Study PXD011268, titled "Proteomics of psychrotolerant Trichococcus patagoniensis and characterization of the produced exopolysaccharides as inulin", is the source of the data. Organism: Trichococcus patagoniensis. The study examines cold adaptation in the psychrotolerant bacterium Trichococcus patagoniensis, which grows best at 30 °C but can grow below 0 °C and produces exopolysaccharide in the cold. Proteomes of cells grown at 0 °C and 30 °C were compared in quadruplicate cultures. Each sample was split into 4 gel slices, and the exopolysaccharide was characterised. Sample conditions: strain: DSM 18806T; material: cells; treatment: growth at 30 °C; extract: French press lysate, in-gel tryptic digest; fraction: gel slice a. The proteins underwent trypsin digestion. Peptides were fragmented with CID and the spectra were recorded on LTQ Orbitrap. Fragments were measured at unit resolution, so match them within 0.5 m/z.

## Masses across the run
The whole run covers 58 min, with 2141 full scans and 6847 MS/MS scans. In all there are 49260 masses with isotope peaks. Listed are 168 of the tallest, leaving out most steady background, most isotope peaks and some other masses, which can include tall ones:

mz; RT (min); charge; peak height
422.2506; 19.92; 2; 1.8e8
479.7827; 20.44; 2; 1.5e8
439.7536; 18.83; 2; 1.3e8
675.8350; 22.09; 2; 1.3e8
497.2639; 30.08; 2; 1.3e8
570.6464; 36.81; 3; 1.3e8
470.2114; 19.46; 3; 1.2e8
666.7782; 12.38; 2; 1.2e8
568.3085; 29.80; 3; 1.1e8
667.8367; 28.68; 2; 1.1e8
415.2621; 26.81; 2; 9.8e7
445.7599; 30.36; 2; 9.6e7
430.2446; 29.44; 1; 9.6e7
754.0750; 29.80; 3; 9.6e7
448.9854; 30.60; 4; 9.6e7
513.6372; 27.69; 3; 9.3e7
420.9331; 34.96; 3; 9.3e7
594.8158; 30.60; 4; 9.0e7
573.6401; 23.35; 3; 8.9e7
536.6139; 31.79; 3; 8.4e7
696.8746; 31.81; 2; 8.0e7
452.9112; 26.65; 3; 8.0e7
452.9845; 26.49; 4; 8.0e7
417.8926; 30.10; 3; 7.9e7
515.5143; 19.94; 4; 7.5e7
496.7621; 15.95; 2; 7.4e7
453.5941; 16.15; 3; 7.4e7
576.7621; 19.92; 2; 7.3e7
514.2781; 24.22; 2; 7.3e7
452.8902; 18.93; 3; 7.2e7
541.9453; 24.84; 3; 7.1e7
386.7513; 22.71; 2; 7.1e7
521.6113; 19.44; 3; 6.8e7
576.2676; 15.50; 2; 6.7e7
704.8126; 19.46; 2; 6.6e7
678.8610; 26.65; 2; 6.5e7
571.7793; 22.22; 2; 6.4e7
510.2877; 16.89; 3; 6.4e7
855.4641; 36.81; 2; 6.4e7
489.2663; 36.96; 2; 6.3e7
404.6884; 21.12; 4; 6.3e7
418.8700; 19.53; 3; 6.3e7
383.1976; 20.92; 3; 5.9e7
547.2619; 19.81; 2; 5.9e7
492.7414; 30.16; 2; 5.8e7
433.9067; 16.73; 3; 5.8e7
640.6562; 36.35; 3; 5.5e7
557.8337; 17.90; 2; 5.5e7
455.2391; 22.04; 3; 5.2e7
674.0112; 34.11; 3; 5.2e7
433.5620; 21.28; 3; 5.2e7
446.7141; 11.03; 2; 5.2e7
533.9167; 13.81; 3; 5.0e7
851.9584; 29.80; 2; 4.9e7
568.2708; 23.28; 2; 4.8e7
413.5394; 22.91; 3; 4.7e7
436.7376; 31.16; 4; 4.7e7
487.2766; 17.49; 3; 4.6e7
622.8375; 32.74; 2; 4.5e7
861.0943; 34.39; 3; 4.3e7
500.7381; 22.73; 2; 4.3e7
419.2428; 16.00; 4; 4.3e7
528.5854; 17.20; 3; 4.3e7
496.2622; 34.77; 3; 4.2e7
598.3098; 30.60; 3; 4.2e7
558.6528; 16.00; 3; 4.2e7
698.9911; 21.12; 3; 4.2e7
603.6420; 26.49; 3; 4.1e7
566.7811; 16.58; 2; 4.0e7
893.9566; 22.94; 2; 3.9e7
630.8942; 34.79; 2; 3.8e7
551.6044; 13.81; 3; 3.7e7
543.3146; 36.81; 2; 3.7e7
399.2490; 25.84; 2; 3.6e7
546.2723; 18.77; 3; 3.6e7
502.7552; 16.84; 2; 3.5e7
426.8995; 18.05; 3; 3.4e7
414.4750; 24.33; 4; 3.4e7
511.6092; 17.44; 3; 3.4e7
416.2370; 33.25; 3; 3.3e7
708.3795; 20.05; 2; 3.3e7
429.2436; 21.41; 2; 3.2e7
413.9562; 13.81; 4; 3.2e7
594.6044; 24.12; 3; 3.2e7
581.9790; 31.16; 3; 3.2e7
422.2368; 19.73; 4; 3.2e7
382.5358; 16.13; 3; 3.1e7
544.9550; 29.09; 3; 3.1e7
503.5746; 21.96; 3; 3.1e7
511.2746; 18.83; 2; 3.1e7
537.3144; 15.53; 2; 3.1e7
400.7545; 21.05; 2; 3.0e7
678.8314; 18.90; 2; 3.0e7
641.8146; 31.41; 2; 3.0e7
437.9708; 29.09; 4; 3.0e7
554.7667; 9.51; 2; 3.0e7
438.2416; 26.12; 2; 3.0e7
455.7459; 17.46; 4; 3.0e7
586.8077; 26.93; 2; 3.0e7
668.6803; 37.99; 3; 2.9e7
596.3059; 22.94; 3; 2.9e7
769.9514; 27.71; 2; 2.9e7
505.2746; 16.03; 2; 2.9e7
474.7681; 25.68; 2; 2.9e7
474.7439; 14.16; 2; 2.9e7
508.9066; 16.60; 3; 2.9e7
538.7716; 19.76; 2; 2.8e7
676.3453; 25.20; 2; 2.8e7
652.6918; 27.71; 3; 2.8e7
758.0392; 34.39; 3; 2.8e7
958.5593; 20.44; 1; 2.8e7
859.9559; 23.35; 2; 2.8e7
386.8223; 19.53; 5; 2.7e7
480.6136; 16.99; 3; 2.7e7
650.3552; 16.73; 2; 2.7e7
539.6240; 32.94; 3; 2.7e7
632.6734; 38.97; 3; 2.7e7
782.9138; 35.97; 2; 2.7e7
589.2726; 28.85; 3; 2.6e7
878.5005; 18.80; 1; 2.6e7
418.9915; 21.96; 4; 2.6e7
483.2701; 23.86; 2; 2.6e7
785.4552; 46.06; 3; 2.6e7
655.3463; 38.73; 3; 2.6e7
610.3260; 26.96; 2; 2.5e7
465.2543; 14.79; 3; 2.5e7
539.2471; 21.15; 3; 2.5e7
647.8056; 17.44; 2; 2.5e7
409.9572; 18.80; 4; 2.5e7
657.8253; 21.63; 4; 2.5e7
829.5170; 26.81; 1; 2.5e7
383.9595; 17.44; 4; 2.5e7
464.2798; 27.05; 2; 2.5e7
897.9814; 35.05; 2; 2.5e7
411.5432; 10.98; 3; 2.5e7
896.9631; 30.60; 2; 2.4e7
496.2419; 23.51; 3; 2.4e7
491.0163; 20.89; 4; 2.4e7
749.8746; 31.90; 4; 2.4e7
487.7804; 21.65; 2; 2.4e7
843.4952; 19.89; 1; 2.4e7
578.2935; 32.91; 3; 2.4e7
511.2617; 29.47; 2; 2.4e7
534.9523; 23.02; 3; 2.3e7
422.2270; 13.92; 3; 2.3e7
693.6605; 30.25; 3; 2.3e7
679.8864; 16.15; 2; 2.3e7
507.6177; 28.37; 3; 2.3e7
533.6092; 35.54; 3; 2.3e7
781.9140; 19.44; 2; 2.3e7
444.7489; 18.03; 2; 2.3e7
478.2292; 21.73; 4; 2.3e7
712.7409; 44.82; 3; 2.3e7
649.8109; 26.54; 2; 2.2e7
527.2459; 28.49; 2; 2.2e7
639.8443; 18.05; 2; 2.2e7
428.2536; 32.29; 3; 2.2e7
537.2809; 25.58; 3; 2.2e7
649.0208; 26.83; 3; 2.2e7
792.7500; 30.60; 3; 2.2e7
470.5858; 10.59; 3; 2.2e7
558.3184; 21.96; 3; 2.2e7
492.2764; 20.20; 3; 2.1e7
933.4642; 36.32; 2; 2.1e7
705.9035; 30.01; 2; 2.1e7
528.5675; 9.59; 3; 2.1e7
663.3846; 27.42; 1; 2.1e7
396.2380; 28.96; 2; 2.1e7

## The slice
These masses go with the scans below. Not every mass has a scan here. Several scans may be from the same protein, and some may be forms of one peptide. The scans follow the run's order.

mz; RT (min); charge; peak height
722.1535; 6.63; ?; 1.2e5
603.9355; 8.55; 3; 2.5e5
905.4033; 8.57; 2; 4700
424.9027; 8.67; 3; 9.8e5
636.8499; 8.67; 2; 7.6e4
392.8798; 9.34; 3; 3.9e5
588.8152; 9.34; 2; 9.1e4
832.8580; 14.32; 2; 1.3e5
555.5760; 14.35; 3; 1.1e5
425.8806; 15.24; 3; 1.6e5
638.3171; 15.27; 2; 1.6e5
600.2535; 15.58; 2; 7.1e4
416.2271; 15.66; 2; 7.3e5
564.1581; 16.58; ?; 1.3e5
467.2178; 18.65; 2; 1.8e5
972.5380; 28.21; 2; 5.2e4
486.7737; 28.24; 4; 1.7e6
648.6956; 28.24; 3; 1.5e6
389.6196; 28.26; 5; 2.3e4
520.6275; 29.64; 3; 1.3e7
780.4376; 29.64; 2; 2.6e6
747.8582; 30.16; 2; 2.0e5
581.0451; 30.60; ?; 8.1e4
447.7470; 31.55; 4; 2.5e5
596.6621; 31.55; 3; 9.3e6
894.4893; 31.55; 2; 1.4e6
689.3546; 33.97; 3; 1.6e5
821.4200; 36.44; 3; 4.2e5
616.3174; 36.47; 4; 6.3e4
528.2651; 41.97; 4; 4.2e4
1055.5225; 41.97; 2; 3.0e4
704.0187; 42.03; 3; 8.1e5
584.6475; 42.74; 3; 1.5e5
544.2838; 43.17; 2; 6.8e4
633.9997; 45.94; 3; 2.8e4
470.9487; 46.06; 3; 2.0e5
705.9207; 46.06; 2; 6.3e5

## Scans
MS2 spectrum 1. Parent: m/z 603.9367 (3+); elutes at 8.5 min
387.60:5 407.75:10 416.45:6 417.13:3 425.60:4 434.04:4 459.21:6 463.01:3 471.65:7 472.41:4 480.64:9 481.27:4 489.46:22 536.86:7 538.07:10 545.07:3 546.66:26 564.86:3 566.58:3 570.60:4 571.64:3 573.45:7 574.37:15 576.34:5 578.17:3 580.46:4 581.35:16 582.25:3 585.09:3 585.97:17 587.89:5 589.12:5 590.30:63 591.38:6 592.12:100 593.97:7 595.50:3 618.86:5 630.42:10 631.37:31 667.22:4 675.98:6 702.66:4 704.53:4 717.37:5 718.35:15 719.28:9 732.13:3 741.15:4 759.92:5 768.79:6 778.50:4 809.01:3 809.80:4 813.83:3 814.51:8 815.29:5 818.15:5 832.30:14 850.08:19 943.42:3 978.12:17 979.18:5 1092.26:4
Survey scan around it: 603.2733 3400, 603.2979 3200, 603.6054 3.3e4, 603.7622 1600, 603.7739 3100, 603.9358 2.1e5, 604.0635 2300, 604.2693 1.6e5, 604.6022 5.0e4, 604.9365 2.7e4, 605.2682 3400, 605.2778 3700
Proposed sequence: KAEM[Oxidation]QDMQNSGN[Deamidated]GQVR, moderate, 80% or KAEMQDM[Oxidation]QNSGN[Deamidated]GQVR, very weak, 15%
Peak assignments (first sequence): 407.75: y8-H2O²⁺, 480.64: y9²⁺ or b8-H2O²⁺, 489.46: b8²⁺, 546.66: b9²⁺ or y10²⁺, 574.37: y5, 581.35: b10-H2O²⁺, 590.30: b10²⁺, 631.37: y6, 718.35: y7, 768.79: b14²⁺, 832.30: y8 or b7-H2O, 850.08: b7, 1092.26: b9

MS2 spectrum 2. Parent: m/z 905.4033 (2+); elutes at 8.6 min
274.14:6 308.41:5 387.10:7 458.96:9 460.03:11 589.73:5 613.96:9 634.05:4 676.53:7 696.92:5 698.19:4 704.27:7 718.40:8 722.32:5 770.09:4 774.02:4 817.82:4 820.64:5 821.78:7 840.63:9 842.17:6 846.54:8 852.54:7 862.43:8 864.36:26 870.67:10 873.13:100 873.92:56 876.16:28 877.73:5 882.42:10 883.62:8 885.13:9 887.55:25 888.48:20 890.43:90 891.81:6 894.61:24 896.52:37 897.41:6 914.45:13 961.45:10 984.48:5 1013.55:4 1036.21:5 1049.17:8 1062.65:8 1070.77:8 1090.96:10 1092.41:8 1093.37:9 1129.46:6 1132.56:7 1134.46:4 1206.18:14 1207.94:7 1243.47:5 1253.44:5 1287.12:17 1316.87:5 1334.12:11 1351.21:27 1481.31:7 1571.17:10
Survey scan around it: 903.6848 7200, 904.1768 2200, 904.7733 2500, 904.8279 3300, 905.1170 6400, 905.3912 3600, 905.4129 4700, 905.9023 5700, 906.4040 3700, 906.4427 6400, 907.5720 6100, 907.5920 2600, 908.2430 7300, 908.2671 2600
Proposed sequence: KAEMQDM[Oxidation]QNSGN[Deamidated]GQVR, very weak, 30%
Peak assignments: 274.14: y2, 458.96: y4, 460.03: b4, 613.96: y6-NH3, 718.40: y7, 896.52: precursor-H2O²⁺, 1092.41: b9, 1334.12: b12-NH3, 1351.21: b12, 1481.31: y13

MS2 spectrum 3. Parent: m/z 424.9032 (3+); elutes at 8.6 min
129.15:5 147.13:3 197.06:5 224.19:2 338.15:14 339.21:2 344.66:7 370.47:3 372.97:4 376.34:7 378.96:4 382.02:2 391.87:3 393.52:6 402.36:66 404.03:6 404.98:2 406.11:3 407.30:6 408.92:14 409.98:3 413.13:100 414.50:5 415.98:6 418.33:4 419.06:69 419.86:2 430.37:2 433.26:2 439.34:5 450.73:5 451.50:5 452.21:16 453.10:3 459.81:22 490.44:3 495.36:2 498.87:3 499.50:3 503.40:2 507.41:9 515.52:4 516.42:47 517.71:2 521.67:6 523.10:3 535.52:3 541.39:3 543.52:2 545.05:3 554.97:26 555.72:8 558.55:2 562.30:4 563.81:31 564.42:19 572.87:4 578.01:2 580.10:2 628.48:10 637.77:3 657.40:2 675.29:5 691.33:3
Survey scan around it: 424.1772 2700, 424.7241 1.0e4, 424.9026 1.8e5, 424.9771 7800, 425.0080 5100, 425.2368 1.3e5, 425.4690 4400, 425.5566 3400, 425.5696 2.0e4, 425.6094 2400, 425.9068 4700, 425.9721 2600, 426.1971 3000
Proposed sequence: QILDKNEREK, very strong, 99%
Peak assignments: 147.13: y1, 338.15: y5²⁺ or b3-NH3, 402.36: y6²⁺, 419.06: precursor-H2O³⁺, 452.21: b4-H2O, 453.10: b4-H2O M+1, 459.81: y7²⁺, 507.41: y8-H2O²⁺, 516.42: y8²⁺, 554.97: b9-H2O²⁺, 563.81: b9²⁺, 675.29: y5

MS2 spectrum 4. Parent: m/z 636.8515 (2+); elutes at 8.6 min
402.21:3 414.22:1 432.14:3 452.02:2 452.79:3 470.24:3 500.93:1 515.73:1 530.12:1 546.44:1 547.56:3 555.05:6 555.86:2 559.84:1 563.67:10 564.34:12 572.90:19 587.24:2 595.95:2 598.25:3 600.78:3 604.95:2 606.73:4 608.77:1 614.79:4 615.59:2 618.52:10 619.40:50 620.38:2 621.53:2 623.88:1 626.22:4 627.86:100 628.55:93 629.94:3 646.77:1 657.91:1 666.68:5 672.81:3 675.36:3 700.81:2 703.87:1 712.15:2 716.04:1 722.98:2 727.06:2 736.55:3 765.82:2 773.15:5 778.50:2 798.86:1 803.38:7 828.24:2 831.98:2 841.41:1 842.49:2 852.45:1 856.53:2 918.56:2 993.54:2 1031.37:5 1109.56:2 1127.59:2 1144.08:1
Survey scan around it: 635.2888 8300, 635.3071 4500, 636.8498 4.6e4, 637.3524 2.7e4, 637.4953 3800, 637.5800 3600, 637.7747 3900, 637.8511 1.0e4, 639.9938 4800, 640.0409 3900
Proposed sequence: QILDKNEREK, very strong, 99%
Peak assignments: 402.21: y6²⁺, 432.14: y3, 470.24: b4, 563.67: b9²⁺ or y9-H2O²⁺, 572.90: y9²⁺, 598.25: b5, 627.86: precursor-H2O²⁺, 675.36: y5, 803.38: y6, 918.56: y7, 1031.37: y8, 1127.59: y9-NH3

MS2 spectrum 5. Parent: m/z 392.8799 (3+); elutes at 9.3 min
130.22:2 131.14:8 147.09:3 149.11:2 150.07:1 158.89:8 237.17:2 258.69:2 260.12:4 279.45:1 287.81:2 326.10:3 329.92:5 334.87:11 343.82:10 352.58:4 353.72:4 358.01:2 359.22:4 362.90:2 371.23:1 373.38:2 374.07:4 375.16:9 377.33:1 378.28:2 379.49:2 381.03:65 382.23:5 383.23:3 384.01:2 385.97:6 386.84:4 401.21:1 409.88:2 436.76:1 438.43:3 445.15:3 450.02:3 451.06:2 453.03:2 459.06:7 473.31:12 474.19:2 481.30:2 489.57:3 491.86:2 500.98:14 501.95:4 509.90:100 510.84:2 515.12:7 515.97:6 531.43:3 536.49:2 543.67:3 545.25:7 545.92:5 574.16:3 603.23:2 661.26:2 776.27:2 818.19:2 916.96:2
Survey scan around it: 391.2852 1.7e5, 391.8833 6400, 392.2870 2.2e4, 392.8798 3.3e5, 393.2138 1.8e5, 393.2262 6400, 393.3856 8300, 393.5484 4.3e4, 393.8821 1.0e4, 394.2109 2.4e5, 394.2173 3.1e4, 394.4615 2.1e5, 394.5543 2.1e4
Proposed sequence: SANKDSTNVIK, very strong, 99%
Peak assignments: 147.09: y1, 158.89: b2, 258.69: b5²⁺, 260.12: y2, 287.81: y5²⁺, 343.82: b7-H2O²⁺, 352.58: b7²⁺, 359.22: y3, 473.31: y4, 474.19: y4 M+1, 500.98: y9-H2O²⁺, 509.90: y9²⁺, 545.25: y10²⁺, 574.16: y5, 603.23: b6

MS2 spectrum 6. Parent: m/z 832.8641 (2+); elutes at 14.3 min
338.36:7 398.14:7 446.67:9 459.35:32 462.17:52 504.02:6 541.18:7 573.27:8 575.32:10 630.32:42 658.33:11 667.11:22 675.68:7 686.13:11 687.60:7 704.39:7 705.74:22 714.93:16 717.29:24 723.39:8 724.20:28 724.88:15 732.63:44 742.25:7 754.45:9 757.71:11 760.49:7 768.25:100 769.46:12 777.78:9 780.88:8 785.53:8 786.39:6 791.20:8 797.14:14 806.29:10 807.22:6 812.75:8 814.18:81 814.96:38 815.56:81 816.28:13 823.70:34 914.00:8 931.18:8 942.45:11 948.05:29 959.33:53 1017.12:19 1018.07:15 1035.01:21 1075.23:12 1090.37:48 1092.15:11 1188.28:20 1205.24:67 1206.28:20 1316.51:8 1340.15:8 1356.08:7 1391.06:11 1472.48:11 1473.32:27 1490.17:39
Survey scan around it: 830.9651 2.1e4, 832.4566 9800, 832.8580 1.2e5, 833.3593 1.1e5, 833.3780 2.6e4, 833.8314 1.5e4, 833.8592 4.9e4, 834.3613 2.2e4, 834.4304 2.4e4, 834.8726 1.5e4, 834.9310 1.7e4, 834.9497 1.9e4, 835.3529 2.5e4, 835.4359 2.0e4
Proposed sequence: AEMQDMQNSGNGQVR, very strong, 99%
Peak assignments: 459.35: y4, 573.27: y5, 630.32: y6, 658.33: y12-H2O²⁺, 667.11: y12²⁺, 717.29: y7, 732.63: y13²⁺, 797.14: y14²⁺, 816.28: b7-H2O, 823.70: precursor-H2O²⁺, 931.18: b8-NH3, 948.05: b8, 959.33: y9, 1017.12: b9-H2O, 1018.07: b9-H2O M+1, 1035.01: b9, 1075.23: b10-NH3, 1090.37: y10, 1092.15: b10, 1188.28: b11-H2O or y11-NH3, 1205.24: y11, 1316.51: y12-NH3, 1472.48: b14-H2O, 1473.32: b14-NH3

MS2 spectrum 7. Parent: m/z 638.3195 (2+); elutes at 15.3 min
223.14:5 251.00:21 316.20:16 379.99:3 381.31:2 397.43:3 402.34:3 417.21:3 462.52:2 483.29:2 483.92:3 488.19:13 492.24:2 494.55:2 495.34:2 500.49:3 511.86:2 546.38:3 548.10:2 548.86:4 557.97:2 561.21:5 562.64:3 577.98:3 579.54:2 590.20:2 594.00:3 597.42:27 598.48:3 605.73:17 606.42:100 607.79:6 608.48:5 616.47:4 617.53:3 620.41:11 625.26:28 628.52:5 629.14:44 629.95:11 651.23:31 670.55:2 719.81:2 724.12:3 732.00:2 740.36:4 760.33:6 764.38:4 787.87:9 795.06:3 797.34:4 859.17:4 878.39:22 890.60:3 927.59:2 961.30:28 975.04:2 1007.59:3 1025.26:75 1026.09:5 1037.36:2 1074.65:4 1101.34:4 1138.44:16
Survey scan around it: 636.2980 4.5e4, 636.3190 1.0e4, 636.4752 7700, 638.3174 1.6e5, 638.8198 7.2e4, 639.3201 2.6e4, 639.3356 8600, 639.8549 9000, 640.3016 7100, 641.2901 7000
Proposed sequence: HLM[Oxidation]NIYAQNR, very strong, 99%
Peak assignments: 223.14: a2, 251.00: b2, 379.99: b3-H2O, 417.21: y3, 488.19: y4, 625.26: b5, 629.14: precursor-H2O²⁺, 651.23: y5, 760.33: a6, 764.38: y6, 878.39: y7, 1025.26: y8, 1026.09: y8 M+1, 1101.34: b9, 1138.44: y9

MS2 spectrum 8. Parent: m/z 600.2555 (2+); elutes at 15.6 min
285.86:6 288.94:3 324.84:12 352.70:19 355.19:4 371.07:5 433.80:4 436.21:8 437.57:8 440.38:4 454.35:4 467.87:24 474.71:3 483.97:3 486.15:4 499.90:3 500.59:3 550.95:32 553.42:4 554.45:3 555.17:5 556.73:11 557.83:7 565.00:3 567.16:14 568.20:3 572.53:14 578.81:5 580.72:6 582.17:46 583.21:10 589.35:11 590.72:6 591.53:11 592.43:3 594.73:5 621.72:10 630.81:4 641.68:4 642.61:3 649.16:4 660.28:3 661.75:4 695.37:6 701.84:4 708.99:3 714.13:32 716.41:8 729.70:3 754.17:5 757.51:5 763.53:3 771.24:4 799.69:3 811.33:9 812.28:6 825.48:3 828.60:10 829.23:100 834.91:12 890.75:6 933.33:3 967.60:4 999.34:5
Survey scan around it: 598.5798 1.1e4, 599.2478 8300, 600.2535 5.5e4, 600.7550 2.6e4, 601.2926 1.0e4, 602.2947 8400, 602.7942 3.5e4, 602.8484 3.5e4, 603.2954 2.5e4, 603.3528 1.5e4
Proposed sequence: EAGIDYDM[Oxidation]NR, very strong, 99%
Peak assignments: 288.94: y2, 371.07: b4, 436.21: y3, 486.15: b5, 550.95: y4, 649.16: b6, 714.13: y5, 811.33: y6-H2O, 829.23: y6, 999.34: y8

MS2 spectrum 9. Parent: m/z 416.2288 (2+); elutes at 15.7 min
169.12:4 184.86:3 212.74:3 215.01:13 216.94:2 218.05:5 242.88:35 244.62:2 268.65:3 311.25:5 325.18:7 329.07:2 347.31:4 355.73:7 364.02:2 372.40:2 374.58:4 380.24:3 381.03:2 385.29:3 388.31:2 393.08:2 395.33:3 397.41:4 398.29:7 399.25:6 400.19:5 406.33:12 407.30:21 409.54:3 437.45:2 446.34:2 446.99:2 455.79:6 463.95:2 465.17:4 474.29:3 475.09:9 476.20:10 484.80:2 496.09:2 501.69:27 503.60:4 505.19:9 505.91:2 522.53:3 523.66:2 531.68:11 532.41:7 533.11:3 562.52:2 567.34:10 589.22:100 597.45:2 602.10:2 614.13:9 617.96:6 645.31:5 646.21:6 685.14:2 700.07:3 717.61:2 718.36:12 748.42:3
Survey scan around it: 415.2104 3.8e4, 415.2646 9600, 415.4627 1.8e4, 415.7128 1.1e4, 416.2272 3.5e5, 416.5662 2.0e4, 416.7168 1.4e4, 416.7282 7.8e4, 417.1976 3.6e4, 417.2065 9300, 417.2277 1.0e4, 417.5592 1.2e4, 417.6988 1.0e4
Proposed sequence: IEIEEAK, very strong, 99%
Peak assignments: 215.01: a2, 218.05: y2, 242.88: b2, 407.30: precursor-H2O²⁺, 476.20: y4, 589.22: y5, 614.13: b5, 718.36: y6

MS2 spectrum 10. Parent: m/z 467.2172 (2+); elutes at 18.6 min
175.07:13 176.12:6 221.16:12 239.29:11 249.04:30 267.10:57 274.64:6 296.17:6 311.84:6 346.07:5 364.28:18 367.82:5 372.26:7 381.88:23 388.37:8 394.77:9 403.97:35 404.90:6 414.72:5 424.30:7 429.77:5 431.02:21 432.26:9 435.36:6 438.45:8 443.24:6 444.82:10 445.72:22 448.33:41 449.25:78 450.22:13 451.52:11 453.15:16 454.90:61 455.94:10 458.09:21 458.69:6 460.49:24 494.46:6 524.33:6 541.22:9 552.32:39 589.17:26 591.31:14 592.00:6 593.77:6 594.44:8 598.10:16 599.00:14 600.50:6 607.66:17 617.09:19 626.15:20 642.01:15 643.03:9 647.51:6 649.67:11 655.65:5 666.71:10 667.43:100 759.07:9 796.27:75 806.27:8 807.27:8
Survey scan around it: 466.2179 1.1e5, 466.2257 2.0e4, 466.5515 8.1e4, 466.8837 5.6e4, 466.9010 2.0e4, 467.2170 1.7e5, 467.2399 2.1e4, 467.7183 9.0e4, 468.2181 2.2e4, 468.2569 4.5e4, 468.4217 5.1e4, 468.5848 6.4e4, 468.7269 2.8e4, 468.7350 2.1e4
Proposed sequence: HEDVMFR, very strong, 98%
Peak assignments: 175.07: y1, 249.04: b2-H2O, 267.10: b2, 381.88: b3, 453.15: y3, 458.09: precursor-H2O²⁺, 552.32: y4, 667.43: y5, 796.27: y6

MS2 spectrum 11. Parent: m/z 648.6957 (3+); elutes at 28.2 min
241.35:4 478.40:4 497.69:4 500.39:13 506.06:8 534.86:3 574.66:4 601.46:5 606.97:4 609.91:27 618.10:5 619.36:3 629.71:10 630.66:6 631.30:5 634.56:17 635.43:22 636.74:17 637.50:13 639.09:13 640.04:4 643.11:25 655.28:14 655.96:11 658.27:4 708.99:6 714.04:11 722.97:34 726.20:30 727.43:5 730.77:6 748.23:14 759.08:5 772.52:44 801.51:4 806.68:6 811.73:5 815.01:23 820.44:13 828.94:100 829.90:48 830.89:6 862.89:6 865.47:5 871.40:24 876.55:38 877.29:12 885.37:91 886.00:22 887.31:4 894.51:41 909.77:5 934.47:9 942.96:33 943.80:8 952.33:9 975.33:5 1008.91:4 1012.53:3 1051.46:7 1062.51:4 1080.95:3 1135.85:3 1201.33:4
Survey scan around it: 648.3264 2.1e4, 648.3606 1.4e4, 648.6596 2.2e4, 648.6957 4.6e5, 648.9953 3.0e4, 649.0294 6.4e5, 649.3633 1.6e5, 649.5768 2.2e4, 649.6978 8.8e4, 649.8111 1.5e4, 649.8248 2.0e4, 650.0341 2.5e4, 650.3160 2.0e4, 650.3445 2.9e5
Proposed sequence: REGYELQVSRPEVIIR, very strong, 99%
Peak assignments: 500.39: y4, 609.91: b10²⁺, 635.43: b5, 643.11: precursor-H2O³⁺, 655.28: y11²⁺, 714.04: b12-H2O²⁺, 722.97: b12²⁺, 726.20: y6, 748.23: b6, 772.52: b13²⁺, 801.51: y13²⁺, 828.94: b14²⁺, 865.47: y7-NH3, 876.55: b7, 885.37: b15²⁺, 894.51: y15²⁺, 975.33: b8, 1062.51: b9

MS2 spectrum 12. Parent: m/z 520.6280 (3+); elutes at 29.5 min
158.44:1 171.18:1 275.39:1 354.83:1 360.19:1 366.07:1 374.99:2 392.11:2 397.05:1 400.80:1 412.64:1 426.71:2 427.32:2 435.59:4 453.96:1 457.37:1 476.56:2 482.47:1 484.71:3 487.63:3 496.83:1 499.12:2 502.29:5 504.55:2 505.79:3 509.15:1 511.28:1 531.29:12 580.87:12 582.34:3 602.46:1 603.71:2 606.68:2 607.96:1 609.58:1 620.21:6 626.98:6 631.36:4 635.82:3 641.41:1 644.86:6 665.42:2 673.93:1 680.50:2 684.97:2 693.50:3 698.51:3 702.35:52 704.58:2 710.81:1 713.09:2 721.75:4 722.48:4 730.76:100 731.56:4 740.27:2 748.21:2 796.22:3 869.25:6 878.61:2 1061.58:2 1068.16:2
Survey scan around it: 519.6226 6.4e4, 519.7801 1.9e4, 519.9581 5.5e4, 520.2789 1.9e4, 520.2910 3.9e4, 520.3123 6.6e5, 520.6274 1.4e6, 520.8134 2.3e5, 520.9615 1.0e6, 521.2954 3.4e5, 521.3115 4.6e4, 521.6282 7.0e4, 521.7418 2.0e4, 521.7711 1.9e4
Proposed sequence: VGDQVSLLKLDGTSK, very strong, 99%
Peak assignments: 374.99: y7²⁺, 499.12: b5, 531.29: y10²⁺, 580.87: y11²⁺, 620.21: y6, 635.82: y12-H2O²⁺, 644.86: y12²⁺, 693.50: y13-H2O²⁺, 698.51: b14-H2O²⁺, 702.35: y13²⁺, 730.76: y14²⁺, 1061.58: y10

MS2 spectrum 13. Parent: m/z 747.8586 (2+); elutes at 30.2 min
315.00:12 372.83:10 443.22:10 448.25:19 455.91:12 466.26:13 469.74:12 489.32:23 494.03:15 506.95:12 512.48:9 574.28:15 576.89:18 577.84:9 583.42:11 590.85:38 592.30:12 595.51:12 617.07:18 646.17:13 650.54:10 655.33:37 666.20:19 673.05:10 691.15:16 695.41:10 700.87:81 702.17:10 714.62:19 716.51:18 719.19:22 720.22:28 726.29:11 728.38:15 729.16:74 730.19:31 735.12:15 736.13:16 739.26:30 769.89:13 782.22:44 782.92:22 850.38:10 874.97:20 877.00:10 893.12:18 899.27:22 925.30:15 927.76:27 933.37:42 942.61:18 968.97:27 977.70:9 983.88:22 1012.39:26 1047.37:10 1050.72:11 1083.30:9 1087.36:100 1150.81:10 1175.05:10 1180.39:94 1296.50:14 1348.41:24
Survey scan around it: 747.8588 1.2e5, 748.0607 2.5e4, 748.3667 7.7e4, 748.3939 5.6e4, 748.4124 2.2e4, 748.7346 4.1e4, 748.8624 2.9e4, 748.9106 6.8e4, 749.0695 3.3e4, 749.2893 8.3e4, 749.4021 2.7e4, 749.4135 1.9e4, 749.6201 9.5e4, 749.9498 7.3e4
Proposed sequence: TNVPAIFC[Carbamidomethyl]SGGPM[Oxidation]K, very strong, 99%
Peak assignments: 315.00: b3, 448.25: y4, 466.26: b5-NH3, 590.85: y11²⁺, 592.30: y6, 726.29: b7-NH3, 899.27: y8, 1012.39: y9, 1047.37: b10, 1083.30: y10, 1087.36: b11-NH3, 1180.39: y11, 1348.41: b13

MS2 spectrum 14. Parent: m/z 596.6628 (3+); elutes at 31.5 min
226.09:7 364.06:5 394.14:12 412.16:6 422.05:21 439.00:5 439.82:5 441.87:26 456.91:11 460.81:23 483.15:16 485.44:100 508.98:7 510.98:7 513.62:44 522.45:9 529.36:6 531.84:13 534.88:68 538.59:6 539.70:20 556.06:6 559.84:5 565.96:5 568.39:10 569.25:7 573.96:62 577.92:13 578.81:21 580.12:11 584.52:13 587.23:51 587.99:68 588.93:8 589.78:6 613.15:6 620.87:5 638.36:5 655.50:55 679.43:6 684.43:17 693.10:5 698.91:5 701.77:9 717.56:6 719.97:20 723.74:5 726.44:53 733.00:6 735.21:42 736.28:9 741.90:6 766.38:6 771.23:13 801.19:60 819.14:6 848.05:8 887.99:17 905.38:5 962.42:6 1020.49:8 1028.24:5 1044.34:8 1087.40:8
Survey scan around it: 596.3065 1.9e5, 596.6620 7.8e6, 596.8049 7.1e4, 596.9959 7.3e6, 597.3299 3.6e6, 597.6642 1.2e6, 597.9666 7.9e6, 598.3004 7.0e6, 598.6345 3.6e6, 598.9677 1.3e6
Compared with scan 11, this peptide measures about 156.10 Da lighter. Shared peaks include scan 11's y6, y11²⁺ and y13²⁺. Moved by the same mass, divided by the ion's charge: scan 11's b10²⁺ to 531.84 (b9²⁺ here).
Proposed sequence: EGYELQVSRPEVIIR, very strong, 99%
Peak assignments: 441.87: y7²⁺, 485.44: y8²⁺, 531.84: b9²⁺, 534.88: y9²⁺ or y13³⁺, 580.12: b10²⁺, 655.50: y11²⁺, 719.97: y12²⁺, 726.44: y6, 801.19: y13²⁺

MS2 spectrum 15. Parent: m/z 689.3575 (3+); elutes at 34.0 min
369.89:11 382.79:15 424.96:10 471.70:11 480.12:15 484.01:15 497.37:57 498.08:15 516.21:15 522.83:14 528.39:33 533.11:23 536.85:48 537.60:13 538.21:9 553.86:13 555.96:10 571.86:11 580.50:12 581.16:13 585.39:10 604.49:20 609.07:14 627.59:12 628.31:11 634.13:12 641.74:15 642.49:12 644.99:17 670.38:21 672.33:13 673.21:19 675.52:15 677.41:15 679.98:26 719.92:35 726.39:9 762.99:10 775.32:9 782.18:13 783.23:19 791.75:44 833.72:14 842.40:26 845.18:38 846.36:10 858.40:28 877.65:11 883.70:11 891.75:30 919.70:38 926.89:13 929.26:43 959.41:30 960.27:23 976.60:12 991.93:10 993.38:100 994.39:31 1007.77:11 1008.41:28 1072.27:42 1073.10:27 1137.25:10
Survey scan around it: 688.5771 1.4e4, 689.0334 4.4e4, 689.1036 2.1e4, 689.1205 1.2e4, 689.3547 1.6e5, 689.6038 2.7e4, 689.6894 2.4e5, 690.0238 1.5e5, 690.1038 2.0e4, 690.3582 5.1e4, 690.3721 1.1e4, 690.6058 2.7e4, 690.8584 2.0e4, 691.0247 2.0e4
Proposed sequence: ALVVTGSPSDPIAYNGVDYK, very strong, 99%
Peak assignments: 581.16: y5, 677.41: y6-H2O or b14-H2O²⁺, 719.92: y13²⁺, 791.75: y15²⁺, 842.40: y16²⁺, 858.40: y7, 891.75: y17²⁺, 929.26: y8

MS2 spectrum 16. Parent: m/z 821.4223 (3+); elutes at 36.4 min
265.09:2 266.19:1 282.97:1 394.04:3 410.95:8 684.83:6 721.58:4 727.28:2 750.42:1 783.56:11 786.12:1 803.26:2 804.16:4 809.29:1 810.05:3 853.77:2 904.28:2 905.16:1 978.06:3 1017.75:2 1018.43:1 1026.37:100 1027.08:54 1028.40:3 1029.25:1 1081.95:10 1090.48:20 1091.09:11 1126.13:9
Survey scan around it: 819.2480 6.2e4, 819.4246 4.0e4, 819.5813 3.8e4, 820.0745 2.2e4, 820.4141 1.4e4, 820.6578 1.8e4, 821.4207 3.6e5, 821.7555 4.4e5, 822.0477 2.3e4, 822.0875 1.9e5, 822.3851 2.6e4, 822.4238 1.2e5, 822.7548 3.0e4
Proposed sequence: NPAQPFTTSSLQQEAANKLNFR, strong, 90%
Peak assignments: 394.04: b4-NH3, 410.95: b4, 684.83: y18³⁺, 783.56: y21³⁺, 803.26: y14²⁺, 853.77: y15²⁺, 904.28: y16²⁺, 978.06: y17²⁺, 1026.37: y18²⁺, 1081.95: y19-H2O²⁺ or y19-NH3²⁺, 1090.48: y19²⁺, 1126.13: y20²⁺

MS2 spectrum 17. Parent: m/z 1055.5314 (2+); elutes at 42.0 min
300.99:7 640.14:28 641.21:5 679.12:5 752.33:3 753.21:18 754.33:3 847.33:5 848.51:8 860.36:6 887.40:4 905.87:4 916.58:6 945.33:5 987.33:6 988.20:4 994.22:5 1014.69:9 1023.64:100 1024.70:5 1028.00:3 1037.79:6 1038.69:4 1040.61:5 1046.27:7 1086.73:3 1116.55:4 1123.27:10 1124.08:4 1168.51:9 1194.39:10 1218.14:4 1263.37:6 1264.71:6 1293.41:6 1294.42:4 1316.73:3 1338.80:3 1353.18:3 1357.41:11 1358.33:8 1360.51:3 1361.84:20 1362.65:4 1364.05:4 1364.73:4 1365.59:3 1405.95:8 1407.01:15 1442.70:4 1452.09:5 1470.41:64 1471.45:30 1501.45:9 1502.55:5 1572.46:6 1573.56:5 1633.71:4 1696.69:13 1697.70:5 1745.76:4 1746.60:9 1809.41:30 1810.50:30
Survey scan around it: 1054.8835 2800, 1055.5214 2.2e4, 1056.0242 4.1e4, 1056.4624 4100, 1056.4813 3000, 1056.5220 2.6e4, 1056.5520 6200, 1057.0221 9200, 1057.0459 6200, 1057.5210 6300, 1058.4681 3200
Proposed sequence: GYGIM[Oxidation]AHTFEAYLPELPGK, very strong, 99%
Peak assignments: 300.99: y3, 640.14: y6, 641.21: y6 M+1, 753.21: y7, 754.33: y7 M+1, 847.33: b8, 860.36: y15²⁺, 945.33: y17²⁺, 987.33: y9, 988.20: y9 M+1, 994.22: b9, 1046.27: precursor-H2O²⁺, 1116.55: y10, 1123.27: b10, 1124.08: b10 M+1, 1194.39: b11, 1263.37: y11, 1357.41: b12, 1358.33: b12 M+1, 1470.41: b13, 1471.45: b13 M+1, 1501.45: y13, 1502.55: y13 M+1, 1572.46: y14, 1573.56: y14 M+1, 1696.69: b15, 1697.70: b15 M+1, 1809.41: b16, 1810.50: b16 M+1

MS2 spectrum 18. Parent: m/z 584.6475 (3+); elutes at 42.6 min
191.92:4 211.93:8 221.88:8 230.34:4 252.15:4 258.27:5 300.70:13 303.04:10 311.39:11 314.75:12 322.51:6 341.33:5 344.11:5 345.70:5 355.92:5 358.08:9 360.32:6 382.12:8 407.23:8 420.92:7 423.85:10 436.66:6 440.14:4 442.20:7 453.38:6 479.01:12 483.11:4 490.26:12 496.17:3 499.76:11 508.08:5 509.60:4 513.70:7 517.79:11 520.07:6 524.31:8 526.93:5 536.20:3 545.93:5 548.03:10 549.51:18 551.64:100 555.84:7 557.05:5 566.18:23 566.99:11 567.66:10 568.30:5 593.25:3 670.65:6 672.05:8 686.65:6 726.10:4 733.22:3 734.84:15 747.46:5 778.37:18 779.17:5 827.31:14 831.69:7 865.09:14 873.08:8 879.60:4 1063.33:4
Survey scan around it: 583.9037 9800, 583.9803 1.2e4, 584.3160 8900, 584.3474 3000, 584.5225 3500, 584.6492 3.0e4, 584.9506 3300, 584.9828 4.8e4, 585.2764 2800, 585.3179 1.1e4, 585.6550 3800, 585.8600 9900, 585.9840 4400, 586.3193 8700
Proposed sequence: VPSEIEAFLTKDQFK, strong, 90%
Peak assignments: 211.93: y3²⁺, 490.26: y12³⁺, 549.51: y9²⁺, 551.64: y14³⁺, 670.65: y11²⁺, 734.84: y12²⁺, 778.37: y13²⁺, 827.31: y14²⁺, 879.60: y7

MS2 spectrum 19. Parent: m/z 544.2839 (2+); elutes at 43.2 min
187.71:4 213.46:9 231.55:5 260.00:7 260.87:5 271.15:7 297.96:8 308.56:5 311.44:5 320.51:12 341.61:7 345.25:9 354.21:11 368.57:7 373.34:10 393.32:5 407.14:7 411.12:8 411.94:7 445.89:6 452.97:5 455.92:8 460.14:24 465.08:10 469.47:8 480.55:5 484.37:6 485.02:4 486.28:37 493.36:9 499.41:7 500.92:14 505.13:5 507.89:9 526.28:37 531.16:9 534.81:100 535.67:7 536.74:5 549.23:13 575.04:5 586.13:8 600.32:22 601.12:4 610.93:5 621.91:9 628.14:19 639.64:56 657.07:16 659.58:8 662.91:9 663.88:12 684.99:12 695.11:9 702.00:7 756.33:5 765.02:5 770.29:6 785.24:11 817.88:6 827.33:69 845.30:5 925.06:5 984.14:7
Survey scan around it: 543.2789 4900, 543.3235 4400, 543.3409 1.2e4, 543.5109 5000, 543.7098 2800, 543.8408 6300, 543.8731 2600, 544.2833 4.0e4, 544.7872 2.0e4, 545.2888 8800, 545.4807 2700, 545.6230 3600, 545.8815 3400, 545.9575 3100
Proposed sequence: LFGYFGLDR, strong, 90%
Peak assignments: 460.14: y4, 534.81: precursor-H2O²⁺, 628.14: b5, 684.99: b6, 827.33: y7

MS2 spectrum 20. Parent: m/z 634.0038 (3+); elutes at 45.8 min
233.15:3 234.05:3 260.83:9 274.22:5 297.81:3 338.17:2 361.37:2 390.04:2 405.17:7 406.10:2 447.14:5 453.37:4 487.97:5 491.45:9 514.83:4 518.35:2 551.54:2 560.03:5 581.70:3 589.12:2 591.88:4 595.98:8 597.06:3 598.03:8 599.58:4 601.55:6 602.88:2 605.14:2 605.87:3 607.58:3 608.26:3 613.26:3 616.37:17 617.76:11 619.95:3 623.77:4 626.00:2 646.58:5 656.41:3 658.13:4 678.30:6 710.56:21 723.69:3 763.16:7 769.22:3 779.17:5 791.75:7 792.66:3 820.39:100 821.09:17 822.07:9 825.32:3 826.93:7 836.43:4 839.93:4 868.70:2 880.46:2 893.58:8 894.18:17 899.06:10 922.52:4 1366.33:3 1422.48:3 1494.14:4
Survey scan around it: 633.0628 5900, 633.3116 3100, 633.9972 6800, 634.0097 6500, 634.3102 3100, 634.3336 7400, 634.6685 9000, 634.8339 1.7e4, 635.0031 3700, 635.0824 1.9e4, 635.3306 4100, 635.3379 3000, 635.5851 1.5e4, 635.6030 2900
Proposed sequence: LFGYFGLDRIEIEEAK, very strong, 99%
Peak assignments: 233.15: a2, 591.88: b10²⁺, 608.26: y10²⁺, 656.41: b11²⁺, 710.56: y12²⁺, 820.39: y14²⁺, 894.18: y15²⁺

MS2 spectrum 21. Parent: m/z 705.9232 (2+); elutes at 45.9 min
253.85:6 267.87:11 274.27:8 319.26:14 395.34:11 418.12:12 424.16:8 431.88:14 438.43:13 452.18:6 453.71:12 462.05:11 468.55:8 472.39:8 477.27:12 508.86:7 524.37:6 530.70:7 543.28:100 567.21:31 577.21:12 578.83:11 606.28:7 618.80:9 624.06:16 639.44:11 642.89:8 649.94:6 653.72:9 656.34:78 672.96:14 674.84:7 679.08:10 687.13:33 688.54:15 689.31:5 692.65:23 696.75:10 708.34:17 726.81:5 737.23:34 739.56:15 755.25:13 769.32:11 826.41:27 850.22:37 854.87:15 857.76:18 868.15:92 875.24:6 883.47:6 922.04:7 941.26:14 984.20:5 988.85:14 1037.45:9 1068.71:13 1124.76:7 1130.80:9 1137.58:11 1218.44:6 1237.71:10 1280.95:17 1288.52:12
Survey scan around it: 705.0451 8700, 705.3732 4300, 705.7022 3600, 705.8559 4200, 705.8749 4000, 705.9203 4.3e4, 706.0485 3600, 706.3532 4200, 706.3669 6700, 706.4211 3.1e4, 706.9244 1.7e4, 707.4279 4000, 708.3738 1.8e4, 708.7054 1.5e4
Proposed sequence: ATLGLEGLLPTAVR, strong, 90%
Peak assignments: 274.27: y2, 543.28: y5, 567.21: b6-H2O, 656.34: y6, 696.75: precursor-H2O²⁺, 737.23: b8-H2O, 755.25: b8, 769.32: y7, 826.41: y8, 868.15: b9, 1068.71: y10, 1137.58: b12, 1218.44: b13-H2O

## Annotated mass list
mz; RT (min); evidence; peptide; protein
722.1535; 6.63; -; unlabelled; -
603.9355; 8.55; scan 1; KAEM[Oxidation]QDMQNSGN[Deamidated]GQVR (site uncertain); bipA
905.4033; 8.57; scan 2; KAEMQDM[Oxidation]QNSGN[Deamidated]GQVR (only a guess); bipA, if the peptide is right
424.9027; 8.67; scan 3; QILDKNEREK; bipA
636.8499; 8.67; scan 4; QILDKNEREK; bipA
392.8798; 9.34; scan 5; SANKDSTNVIK; bipA
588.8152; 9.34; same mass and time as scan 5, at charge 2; SANKDSTNVIK; bipA
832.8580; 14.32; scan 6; AEMQDMQNSGNGQVR; bipA
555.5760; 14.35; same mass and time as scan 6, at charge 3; AEMQDMQNSGNGQVR; bipA
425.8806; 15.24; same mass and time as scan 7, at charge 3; HLM[Oxidation]NIYAQNR; Malate dehydrogenase (Oxaloacetate-decarboxylating) (A0A2T5I980)
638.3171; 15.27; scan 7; HLM[Oxidation]NIYAQNR; Malate dehydrogenase (Oxaloacetate-decarboxylating) (A0A2T5I980)
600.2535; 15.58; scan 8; EAGIDYDM[Oxidation]NR; ilvD
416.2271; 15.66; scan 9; IEIEEAK; bipA
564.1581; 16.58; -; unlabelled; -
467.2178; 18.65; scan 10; HEDVMFR; topA
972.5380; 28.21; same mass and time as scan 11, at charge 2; REGYELQVSRPEVIIR; bipA
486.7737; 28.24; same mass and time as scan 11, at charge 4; REGYELQVSRPEVIIR; bipA
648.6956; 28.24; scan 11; REGYELQVSRPEVIIR; bipA
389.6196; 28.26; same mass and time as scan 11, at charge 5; REGYELQVSRPEVIIR; bipA
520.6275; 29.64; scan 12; VGDQVSLLKLDGTSK; bipA
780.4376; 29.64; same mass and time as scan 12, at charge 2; VGDQVSLLKLDGTSK; bipA
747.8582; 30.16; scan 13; TNVPAIFC[Carbamidomethyl]SGGPM[Oxidation]K; ilvD
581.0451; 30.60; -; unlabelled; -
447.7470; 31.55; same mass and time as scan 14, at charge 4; EGYELQVSRPEVIIR; bipA
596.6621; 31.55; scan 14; EGYELQVSRPEVIIR; bipA
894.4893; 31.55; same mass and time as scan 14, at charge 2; EGYELQVSRPEVIIR; bipA
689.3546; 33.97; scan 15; ALVVTGSPSDPIAYNGVDYK; Malate dehydrogenase (Oxaloacetate-decarboxylating) (A0A2T5I980)
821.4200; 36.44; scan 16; NPAQPFTTSSLQQEAANKLNFR; topA
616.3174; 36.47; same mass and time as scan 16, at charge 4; NPAQPFTTSSLQQEAANKLNFR; topA
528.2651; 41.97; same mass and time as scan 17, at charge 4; GYGIM[Oxidation]AHTFEAYLPELPGK; bipA
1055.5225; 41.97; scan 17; GYGIM[Oxidation]AHTFEAYLPELPGK; bipA
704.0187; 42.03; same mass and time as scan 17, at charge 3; GYGIM[Oxidation]AHTFEAYLPELPGK; bipA
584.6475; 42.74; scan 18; VPSEIEAFLTKDQFK; topA
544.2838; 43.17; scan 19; LFGYFGLDR; bipA
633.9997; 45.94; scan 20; LFGYFGLDRIEIEEAK; bipA
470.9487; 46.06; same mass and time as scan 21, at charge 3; ATLGLEGLLPTAVR; Malate dehydrogenase (Oxaloacetate-decarboxylating) (A0A2T5I980)
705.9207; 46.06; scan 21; ATLGLEGLLPTAVR; Malate dehydrogenase (Oxaloacetate-decarboxylating) (A0A2T5I980)

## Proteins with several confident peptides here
- Scans 1, 3, 4, 5, 6, 9, 11, 12, 14, 17, 19 and 20: 11 peptides of Large ribosomal subunit assembly factor BipA (bipA, A0A2T5IRC9). These scans cover residues 237-251, 258-273, 379-394, 427-442, 465-483, 552-562 and 594-603 of its 612 residues. Scan 2 may belong here too.
- Scans 7, 15 and 21: 3 peptides of Malate dehydrogenase (Oxaloacetate-decarboxylating) (C8U37_1296, A0A2T5I980). These scans cover residues 27-40, 65-74 and 426-445 of its 543 residues.
- Scans 8 and 13: 2 peptides of Dihydroxy-acid dehydratase (ilvD, A0A2T5IPE6). These scans cover residues 135-148 and 283-292 of its 565 residues.
- Scans 10, 16 and 18: 3 peptides of DNA topoisomerase 1 (topA, A0A2T5IKX9). These scans cover residues 250-271, 356-370 and 398-404 of its 689 residues.